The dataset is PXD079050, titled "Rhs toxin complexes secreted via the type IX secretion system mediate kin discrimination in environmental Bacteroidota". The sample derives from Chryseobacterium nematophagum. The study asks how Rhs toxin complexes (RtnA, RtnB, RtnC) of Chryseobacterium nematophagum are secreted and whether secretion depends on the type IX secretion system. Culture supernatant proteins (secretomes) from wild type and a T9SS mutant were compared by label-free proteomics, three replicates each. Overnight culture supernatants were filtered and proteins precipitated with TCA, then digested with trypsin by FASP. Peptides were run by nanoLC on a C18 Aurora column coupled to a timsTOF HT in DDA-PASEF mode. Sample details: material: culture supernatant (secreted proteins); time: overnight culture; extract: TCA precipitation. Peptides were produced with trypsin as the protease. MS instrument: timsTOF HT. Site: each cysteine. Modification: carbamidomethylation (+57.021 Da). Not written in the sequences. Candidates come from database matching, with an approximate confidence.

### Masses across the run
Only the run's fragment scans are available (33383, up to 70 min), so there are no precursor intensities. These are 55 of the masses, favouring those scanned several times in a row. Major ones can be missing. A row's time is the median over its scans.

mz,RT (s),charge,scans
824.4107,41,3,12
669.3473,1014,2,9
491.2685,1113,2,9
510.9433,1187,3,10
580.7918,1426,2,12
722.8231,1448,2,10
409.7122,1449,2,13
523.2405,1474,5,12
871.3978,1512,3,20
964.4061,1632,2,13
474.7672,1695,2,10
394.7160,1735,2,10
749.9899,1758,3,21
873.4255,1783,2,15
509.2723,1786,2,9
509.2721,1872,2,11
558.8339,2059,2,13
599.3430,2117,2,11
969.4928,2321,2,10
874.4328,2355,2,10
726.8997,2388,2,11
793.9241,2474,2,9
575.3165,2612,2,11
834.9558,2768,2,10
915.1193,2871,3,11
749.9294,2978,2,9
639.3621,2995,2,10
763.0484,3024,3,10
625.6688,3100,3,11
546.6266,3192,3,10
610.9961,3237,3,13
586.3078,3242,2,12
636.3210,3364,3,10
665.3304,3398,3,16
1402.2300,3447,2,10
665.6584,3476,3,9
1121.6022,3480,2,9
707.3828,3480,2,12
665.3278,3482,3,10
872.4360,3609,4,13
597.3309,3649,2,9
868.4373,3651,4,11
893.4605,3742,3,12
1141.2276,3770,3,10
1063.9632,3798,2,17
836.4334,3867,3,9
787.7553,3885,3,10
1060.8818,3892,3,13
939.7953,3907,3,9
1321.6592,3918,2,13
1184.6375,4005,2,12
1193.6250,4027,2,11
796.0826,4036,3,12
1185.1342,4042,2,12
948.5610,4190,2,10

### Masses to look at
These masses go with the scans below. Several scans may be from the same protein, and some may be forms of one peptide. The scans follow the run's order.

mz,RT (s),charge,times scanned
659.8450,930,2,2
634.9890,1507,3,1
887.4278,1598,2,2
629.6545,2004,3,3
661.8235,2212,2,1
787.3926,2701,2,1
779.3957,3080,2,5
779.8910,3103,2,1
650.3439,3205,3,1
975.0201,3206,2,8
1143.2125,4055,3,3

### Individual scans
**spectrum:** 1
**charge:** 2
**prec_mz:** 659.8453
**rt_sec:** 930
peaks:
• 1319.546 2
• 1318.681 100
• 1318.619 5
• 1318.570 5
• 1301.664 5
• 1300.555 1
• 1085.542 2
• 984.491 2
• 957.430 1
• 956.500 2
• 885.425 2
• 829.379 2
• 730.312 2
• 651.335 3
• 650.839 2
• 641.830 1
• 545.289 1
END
What each peak is: {"b4": 545.289, "b7 +PEN": 885.425, "b8 +V": 984.491, "b9 +T": 1085.542, "a8": 956.500, "precursor-H2O^2+": 650.839, "precursor-NH3^2+": 651.335, "precursor": 1318.681}
Sequence: MRKEPENVTSK
P(correct): 90%

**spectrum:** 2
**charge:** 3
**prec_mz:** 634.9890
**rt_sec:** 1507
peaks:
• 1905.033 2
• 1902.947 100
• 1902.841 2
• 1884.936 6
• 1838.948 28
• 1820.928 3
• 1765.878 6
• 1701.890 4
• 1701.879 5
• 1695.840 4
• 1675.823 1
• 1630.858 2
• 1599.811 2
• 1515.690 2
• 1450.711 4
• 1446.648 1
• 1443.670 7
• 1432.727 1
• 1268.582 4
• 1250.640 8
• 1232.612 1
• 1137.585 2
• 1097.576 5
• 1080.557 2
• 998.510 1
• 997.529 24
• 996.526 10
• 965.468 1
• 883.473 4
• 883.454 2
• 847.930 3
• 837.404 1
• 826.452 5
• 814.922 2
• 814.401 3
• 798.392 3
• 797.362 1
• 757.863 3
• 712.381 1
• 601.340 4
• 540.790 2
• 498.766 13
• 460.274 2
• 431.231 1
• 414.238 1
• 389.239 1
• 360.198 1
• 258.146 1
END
What each peak is: {"y3 +LEK": 389.239, "y4 +A": 460.274, "y8": 965.468, "y13^2+": 798.392, "y14^2+ +V": 847.930, "y15 +A": 1765.878, "y15^2+": 883.454, "b6": 712.381, "b12": 1443.670, "b13^2+ +A": 757.863, "b14^2+ +L": 814.401, "y2-H2O": 258.146, "y15-CH4SO": 1701.890, "b13-CH4SO": 1450.711, "precursor": 1902.947}
Sequence: HAVTRFPETM[Oxidation]QEALEK
P(correct): 90%

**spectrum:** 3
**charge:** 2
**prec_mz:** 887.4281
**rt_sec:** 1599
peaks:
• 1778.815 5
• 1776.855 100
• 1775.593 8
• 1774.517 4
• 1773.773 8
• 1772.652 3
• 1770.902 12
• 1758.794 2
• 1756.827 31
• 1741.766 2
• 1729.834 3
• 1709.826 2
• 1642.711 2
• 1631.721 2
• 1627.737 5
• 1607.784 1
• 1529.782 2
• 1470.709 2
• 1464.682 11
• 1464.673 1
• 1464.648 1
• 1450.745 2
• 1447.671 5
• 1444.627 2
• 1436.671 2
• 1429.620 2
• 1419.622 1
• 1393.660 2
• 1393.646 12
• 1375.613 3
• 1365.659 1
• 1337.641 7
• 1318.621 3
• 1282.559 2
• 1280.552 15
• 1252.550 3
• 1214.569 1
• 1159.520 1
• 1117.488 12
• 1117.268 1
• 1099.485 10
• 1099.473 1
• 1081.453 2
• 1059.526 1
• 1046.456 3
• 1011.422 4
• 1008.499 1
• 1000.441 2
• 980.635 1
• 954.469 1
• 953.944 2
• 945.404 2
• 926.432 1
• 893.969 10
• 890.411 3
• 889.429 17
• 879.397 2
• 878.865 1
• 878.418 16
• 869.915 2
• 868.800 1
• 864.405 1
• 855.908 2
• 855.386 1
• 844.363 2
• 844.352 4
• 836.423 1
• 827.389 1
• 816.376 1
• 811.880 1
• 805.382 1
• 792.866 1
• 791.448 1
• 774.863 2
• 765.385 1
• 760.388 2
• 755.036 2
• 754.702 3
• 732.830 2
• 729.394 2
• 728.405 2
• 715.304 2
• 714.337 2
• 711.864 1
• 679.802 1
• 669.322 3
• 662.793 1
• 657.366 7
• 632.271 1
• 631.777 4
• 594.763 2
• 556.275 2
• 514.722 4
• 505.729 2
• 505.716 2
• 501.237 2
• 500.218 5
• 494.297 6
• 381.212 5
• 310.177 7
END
What each peak is: {"y2 +YK": 310.177, "y3 +A": 381.212, "y4 +L": 494.297, "y5 +Y": 657.366, "y6 +A": 728.405, "y9 +ETT": 1059.526, "b4": 500.218, "b6 +SQ": 715.304, "b7 +E": 844.352, "b8 +T": 945.404, "b9 +T": 1046.456, "b10 +A": 1117.488, "b11 +Y": 1280.552, "b12 +L": 1393.646, "b13 +A": 1464.673, "b13^2+": 732.830, "b14 +Y": 1627.737, "b9-H2O^2+": 514.722, "b10-H2O": 1099.473, "b11-H2O^2+": 631.777, "b11-NH3^2+": 632.271, "b12-H2O": 1375.613, "b13-NH3": 1447.671, "b14-H2O^2+": 805.382, "a11": 1252.550, "a13": 1436.671, "precursor-H2O^2+": 878.418}
Sequence: NRNDSQETTAYLAYK
P(correct): 99%

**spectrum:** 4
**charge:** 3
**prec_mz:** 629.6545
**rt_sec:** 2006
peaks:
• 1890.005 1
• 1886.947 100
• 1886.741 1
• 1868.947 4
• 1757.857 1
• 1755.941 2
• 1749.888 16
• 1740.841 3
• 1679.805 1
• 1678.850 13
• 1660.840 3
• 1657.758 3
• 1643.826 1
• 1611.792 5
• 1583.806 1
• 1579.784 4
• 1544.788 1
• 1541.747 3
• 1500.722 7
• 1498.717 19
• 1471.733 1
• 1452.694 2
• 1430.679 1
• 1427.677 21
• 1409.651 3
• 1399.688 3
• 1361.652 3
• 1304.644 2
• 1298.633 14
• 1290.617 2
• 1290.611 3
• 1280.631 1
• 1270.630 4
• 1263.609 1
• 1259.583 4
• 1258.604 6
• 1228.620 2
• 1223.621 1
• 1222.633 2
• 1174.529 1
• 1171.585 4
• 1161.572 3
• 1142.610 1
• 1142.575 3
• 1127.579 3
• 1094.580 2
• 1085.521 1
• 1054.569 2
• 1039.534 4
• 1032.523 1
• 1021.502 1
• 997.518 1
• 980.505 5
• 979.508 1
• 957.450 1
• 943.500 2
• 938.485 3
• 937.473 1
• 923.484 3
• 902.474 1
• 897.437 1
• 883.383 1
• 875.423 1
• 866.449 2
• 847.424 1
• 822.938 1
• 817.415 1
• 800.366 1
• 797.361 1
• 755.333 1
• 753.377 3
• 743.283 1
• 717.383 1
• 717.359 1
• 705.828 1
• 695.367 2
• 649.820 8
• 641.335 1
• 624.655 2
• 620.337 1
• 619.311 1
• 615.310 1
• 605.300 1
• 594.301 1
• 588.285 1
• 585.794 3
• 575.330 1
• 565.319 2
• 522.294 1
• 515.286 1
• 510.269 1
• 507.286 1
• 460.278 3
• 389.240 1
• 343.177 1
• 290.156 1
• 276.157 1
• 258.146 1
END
Compared with scan 2, the neutral mass is about 16.00 Da lighter. Recurring here: scan 2's y3 and y4. Moved by the same mass: that scan's b12 to 1427.677, y15 to 1749.888.
What each peak is: {"y2 +EK": 276.157, "y3 +L": 389.240, "y4 +A": 460.278, "y6 +QE": 717.383, "y10^2+": 588.285, "y13 +TRF": 1579.784, "y14 +V": 1678.850, "y15 +A": 1749.888, "b5": 565.319, "b8 +FPE": 938.485, "b9 +T": 1039.534, "b10^2+ +M": 585.794, "b11 +Q": 1298.633, "b11^2+": 649.820, "b12 +E": 1427.677, "b13 +A": 1498.717, "b14 +L": 1611.792, "b15 +E": 1740.841, "y2-H2O": 258.146, "y14-H2O": 1660.840, "y15-H2O^2+": 866.449, "b6-NH3": 695.367, "b11-H2O": 1280.631, "b12-NH3^2+": 705.828, "a12": 1399.688, "a14": 1583.806, "precursor": 1886.947}
Sequence: HAVTRFPETMQEALEK
P(correct): 99%

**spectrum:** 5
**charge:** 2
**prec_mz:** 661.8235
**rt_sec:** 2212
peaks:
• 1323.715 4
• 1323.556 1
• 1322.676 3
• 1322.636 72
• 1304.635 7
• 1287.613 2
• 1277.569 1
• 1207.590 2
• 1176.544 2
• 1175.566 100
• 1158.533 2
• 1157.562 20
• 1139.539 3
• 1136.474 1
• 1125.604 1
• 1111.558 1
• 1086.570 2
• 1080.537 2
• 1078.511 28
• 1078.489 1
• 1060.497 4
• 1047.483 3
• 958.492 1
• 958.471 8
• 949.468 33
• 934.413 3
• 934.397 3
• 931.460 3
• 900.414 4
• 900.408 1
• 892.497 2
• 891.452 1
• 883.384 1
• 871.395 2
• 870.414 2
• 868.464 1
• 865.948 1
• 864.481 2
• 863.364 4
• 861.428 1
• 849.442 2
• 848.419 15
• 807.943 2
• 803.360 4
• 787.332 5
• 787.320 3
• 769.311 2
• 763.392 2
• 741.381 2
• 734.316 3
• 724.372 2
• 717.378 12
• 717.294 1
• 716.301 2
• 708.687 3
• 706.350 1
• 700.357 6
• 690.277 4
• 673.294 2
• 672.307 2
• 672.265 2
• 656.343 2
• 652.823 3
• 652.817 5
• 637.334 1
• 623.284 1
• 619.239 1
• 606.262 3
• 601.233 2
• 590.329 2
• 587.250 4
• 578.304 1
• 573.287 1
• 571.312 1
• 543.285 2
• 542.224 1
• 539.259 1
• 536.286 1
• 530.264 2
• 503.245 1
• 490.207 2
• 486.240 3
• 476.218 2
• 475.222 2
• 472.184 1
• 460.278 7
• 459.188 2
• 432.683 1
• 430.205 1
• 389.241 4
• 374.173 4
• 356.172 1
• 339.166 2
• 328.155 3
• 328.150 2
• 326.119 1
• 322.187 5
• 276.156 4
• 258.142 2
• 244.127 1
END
Against scan 4, the neutral mass is about 564.31 Da lighter. Recurring here: that scan's y2, y3, y4 and y6. Moved by the same mass: that scan's b8 to 374.173 (b3 here), b9 to 475.222 (b4 here), b11 to 734.316 (b6 here), b12 to 863.364 (b7 here), b13 to 934.397 (b8 here).
What each peak is: {"y2 +EK": 276.156, "y3 +L": 389.241, "y4 +A": 460.278, "y6 +QE": 717.378, "y7 +M": 848.419, "y8 +T": 949.468, "y9 +E": 1078.511, "y10 +P": 1175.566, "b3 +FPE": 374.173, "b4 +T": 475.222, "b5 +M": 606.262, "b6 +Q": 734.316, "b7 +E": 863.364, "b8 +A": 934.397, "b9 +L": 1047.483, "y2-H2O": 258.142, "y5-H2O": 571.312, "y6-NH3": 700.357, "y8-H2O": 931.460, "y9-H2O": 1060.497, "y10-H2O": 1157.562, "b6-H2O": 716.301, "b6-NH3": 717.294, "precursor-H2O^2+": 652.817, "precursor": 1322.636, "int PET": 328.150, "int PETMQ": 587.250}
Sequence: FPETMQEALEK
P(correct): 99%

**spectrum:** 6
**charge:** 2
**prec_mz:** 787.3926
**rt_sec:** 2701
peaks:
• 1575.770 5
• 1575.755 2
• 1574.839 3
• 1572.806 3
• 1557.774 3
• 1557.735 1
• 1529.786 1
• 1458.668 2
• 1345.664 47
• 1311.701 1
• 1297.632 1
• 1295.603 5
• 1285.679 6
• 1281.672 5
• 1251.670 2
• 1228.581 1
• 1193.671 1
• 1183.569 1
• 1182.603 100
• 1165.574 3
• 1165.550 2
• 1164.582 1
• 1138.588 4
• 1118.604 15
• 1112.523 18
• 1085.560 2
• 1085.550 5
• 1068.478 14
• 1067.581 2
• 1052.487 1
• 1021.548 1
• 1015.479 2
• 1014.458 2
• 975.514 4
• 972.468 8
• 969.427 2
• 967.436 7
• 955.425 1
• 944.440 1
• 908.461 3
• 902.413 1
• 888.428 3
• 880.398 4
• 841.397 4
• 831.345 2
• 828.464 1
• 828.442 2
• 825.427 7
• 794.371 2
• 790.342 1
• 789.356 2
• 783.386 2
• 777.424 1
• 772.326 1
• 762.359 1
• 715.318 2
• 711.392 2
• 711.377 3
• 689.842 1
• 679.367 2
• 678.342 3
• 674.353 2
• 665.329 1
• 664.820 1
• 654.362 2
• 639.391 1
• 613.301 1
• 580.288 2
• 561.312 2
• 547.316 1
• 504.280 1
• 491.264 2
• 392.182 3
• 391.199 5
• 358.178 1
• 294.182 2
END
What each peak is: {"y2 +FK": 294.182, "y5 +NFV": 654.362, "y6 +G": 711.377, "y7 +N": 825.427, "y8 +M[Oxidation]": 972.468, "y9 +I": 1085.550, "y10 +P": 1182.603, "y11 +Y": 1345.664, "b3 +EVY": 392.182, "y8-CH4SO": 908.461, "y9-CH4SO": 1021.548, "y10-CH4SO": 1118.604, "y10-NH3": 1165.574, "y11-CH4SO": 1281.672, "y11-NH3^2+": 664.820, "b8-H2O": 902.413, "int PIM[Oxidation]": 358.178}
Sequence: EVYPIM[Oxidation]NGNFVFK
P(correct): 99%
Probably mixed in: IYNLTSSDWVMSR, charge 2, m/z 786.38; its peaks: b3 391.199, b4 504.280, y5 678.342, y7 880.398, y8 967.436, y9 1068.478, y11 1295.603, y12 1458.668

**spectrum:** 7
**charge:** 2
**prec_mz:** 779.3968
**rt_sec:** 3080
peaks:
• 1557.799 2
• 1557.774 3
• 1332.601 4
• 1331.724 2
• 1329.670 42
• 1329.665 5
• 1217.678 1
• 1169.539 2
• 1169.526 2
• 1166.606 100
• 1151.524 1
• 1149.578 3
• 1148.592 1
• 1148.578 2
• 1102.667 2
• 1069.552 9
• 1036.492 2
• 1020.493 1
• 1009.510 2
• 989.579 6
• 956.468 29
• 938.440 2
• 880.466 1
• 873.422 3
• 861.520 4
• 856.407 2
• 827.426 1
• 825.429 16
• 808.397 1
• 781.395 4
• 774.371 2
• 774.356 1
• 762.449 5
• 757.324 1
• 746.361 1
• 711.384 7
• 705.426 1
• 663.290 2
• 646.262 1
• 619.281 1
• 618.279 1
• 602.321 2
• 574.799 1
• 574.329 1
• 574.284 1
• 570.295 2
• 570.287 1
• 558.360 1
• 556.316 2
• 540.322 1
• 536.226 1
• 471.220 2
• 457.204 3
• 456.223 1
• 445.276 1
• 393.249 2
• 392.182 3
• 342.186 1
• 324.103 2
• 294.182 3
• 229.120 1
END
Against scan 6, the neutral mass is about 15.99 Da lighter. Recurring here: scan 6's b3, y2, y6 and y7. Moved by the same mass: scan 6's y8 to 956.468, y9 to 1069.552, y10 to 1166.606, y11 to 1329.665.
What each peak is: {"y2 +FK": 294.182, "y3 +V": 393.249, "y4 +F": 540.322, "y6 +GN": 711.384, "y7 +N": 825.429, "y8 +M": 956.468, "y9 +I": 1069.552, "y10 +P": 1166.606, "y11 +Y": 1329.665, "b2 +EV": 229.120, "b3 +Y": 392.182, "b5 +PI": 602.321, "y7-NH3": 808.397, "y10-NH3": 1149.578, "b4-H2O": 471.220, "a5": 574.329, "precursor": 1557.774, "int PIM": 342.186}
Sequence: EVYPIMNGNFVFK
P(correct): 99%

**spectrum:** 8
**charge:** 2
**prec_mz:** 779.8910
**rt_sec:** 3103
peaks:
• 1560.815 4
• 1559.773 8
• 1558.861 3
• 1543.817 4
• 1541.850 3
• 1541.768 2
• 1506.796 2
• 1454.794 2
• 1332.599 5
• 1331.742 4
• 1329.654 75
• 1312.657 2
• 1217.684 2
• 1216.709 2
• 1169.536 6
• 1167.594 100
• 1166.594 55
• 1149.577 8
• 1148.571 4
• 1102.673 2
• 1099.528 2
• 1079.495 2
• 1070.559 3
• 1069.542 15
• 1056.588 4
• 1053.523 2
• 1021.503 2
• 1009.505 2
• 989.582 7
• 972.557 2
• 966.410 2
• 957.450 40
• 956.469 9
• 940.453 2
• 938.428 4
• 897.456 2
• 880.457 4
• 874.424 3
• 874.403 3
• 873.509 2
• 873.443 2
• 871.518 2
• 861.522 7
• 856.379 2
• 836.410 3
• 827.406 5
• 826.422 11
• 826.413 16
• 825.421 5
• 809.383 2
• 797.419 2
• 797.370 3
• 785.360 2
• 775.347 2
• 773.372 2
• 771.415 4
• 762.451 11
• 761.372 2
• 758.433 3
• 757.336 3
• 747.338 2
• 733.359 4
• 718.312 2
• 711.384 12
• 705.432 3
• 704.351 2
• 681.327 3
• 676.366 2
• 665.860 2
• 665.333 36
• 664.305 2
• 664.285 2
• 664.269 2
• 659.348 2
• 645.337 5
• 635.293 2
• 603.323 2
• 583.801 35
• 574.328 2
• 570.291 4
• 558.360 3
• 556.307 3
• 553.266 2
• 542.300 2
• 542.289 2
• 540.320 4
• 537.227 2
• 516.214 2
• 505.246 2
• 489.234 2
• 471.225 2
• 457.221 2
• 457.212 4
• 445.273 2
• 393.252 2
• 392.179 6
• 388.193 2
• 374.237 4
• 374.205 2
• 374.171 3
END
What each peak is: {"y3 +VFK": 393.252, "y4 +F": 540.320, "y6 +GN": 711.384, "y7 +N": 825.421, "y8 +M": 956.469, "y9 +I": 1069.542, "y10 +P": 1166.594, "y10^2+": 583.801, "y11 +Y": 1329.654, "y11^2+": 665.333, "b3 +EVY": 392.179, "b4 +P": 489.234, "b6 +IM": 733.359, "y10-NH3": 1149.577, "y11-NH3": 1312.657, "b3-H2O": 374.171, "b4-H2O": 471.225, "int YPI": 374.205, "int YPIM": 505.246, "y7 isotope": 826.422, "y10 isotope": 1167.594}
Sequence: EVYPIMNGNFVFK at M+1
P(correct): 80%
Other possibilities: EVYPIMN[Deamidated]GNFVFK 5%
The extra dalton could be deamidation or an isotope peak.

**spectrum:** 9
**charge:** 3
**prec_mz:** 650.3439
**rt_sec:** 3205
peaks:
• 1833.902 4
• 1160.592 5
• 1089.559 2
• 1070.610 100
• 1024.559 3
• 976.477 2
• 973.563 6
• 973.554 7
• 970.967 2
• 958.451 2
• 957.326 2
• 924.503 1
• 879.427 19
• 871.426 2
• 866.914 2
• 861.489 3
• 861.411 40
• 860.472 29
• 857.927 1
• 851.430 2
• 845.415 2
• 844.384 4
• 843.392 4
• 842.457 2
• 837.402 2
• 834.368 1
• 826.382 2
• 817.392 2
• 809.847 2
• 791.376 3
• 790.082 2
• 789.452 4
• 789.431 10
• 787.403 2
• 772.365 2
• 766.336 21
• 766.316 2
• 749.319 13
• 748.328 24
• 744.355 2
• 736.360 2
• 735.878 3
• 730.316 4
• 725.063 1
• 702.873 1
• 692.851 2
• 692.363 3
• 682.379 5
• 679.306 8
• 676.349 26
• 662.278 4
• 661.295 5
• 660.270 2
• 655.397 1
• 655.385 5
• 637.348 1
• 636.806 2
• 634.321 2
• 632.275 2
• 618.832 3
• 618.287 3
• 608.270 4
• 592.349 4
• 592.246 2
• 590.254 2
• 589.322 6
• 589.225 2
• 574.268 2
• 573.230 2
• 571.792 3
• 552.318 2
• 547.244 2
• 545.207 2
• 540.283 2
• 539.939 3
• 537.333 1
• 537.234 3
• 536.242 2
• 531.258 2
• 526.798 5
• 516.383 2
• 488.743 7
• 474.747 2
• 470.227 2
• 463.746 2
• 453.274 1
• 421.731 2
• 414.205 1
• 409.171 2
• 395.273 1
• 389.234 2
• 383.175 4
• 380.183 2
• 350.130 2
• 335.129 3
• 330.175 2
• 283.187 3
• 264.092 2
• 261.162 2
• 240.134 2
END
What each peak is: {"y3 +IEK": 389.234, "y5 +EA": 589.322, "y6 +S": 676.349, "y7 +L": 789.431, "y8 +A": 860.472, "y9 +I": 973.554, "y10 +P": 1070.610, "y11^2+ +I": 592.349, "b3 +YGN": 335.129, "b5 +TT": 537.234, "b6 +A": 608.270, "b7 +A": 679.306, "b8 +S": 766.336, "b9 +I": 879.427, "b10 +P": 976.477, "b11 +I": 1089.559, "b12 +A": 1160.592, "y8-H2O": 842.457, "y8-H2O^2+": 421.731, "y10-H2O^2+": 526.798, "b6-H2O": 590.254, "b7-H2O": 661.295, "b7-NH3": 662.278, "b8-H2O": 748.328, "b8-NH3": 749.319, "b9-H2O": 861.411, "b10-H2O": 958.451, "a9": 851.430}
Sequence: YGNTTAASIPIALSEAIEK
P(correct): 99%

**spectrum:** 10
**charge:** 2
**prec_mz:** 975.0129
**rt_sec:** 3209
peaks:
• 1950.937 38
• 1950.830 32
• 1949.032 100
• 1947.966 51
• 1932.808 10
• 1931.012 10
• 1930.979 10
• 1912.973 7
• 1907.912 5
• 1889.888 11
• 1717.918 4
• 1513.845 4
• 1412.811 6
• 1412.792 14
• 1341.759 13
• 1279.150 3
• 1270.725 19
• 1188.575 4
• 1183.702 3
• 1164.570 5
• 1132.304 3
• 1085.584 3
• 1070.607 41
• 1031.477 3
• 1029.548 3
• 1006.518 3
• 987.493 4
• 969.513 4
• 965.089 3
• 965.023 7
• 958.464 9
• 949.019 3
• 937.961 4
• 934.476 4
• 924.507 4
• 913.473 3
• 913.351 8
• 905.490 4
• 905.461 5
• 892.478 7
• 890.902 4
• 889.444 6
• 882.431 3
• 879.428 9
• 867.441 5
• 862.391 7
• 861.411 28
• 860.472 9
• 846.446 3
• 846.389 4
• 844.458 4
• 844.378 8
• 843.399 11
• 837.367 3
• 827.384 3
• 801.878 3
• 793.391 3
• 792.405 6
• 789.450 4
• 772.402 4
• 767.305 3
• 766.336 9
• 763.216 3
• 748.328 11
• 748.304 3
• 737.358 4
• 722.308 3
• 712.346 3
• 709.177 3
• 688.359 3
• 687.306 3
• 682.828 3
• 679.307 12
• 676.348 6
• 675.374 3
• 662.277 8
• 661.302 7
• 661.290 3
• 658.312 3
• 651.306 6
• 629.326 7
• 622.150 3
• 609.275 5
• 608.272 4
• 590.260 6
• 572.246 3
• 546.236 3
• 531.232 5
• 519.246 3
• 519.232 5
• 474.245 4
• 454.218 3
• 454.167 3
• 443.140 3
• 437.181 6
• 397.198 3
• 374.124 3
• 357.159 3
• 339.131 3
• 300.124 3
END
Same neutral mass as scan 9, at another charge and at about the same time. The peaks in common include that scan's b6, b7, b8, b9, y6, y7, y8 and y10.
What each peak is: {"y6": 676.348, "y7 +L": 789.450, "y8 +A": 860.472, "y10 +PI": 1070.607, "y11 +I": 1183.702, "y12 +S": 1270.725, "y13 +A": 1341.759, "y14 +A": 1412.792, "y15 +T": 1513.845, "b6": 608.272, "b7 +A": 679.307, "b8 +S": 766.336, "b9 +I": 879.428, "y7-NH3": 772.402, "b6-H2O": 590.260, "b7-H2O": 661.290, "b7-NH3": 662.277, "b8-H2O": 748.328, "b9-H2O": 861.411, "b9-NH3": 862.391, "b10-H2O": 958.464, "a7": 651.306, "precursor": 1949.032}
Sequence: YGNTTAASIPIALSEAIEK
P(correct): 99%

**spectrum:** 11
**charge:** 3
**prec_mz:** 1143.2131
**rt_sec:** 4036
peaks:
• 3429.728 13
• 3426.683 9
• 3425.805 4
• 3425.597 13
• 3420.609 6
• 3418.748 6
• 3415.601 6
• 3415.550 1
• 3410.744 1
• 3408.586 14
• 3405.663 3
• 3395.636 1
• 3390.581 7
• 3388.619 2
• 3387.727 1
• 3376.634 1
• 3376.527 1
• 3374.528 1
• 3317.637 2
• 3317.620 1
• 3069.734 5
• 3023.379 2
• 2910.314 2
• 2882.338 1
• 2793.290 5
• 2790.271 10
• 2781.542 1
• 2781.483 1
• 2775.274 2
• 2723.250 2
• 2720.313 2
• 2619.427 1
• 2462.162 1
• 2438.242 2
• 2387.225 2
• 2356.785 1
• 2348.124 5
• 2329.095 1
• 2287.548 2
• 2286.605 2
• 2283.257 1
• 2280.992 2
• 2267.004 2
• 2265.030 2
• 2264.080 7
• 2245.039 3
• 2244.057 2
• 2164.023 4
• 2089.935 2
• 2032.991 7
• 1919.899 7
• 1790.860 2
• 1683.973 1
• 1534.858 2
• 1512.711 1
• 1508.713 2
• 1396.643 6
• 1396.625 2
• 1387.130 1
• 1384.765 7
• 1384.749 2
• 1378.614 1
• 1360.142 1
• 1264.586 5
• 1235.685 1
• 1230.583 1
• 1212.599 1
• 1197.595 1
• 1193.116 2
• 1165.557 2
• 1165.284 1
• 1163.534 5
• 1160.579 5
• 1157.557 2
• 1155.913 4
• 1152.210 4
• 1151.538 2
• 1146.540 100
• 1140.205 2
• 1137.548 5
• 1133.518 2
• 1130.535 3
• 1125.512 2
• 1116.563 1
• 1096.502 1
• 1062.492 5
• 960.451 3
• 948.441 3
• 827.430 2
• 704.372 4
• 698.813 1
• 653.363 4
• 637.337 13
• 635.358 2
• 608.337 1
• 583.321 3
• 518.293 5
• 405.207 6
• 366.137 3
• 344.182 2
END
What each peak is: {"y3 +TER": 405.207, "y4 +I": 518.293, "y5 +W": 704.372, "y7 +DE": 948.441, "y8 +N": 1062.492, "y9 +T": 1163.534, "y10 +T": 1264.586, "y12 +LM": 1508.713, "y19": 2267.004, "b6": 637.337, "b17": 1790.860, "b18 +E": 1919.899, "b19 +L": 2032.991, "b20 +M": 2164.023, "b21 +T": 2265.030, "b26": 2910.314, "b27 +I": 3023.379, "y5-NH3^2+": 344.182, "y11-NH3": 1378.614, "y16-NH3^2+": 960.451, "y19-NH3^2+": 1125.512, "y24-H2O^2+": 1387.130, "b22-H2O": 2348.124, "b23-H2O": 2462.162, "precursor-NH3^3+": 1137.548}
Sequence: GIGFYVPDNVVTNDDLAELMTTNDEWITER
P(correct): 90%

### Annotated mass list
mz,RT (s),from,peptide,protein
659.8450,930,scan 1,MRKEPENVTSK,fabH
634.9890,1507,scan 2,HAVTRFPETM[Oxidation]QEALEK,fabH
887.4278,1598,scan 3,NRNDSQETTAYLAYK,fabH
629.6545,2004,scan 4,HAVTRFPETMQEALEK,fabH
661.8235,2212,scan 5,FPETMQEALEK,fabH
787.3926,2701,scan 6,EVYPIM[Oxidation]NGNFVFK,fabH
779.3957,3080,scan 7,EVYPIMNGNFVFK,fabH
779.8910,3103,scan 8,EVYPIMNGNFVFK at M+1 (uncertain),fabH
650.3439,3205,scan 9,YGNTTAASIPIALSEAIEK,fabH
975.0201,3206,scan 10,YGNTTAASIPIALSEAIEK,fabH
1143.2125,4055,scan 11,GIGFYVPDNVVTNDDLAELMTTNDEWITER,fabH

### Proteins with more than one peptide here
- Scans 1, 2, 3, 4, 5, 6, 7, 8, 9, 10 and 11: 7 peptides of Beta-ketoacyl-[acyl-carrier-protein] synthase III (fabH, A0A3M7L9Y4). These scans cover residues 8-37, 48-62, 214-253 and 295-313 of its 340 residues.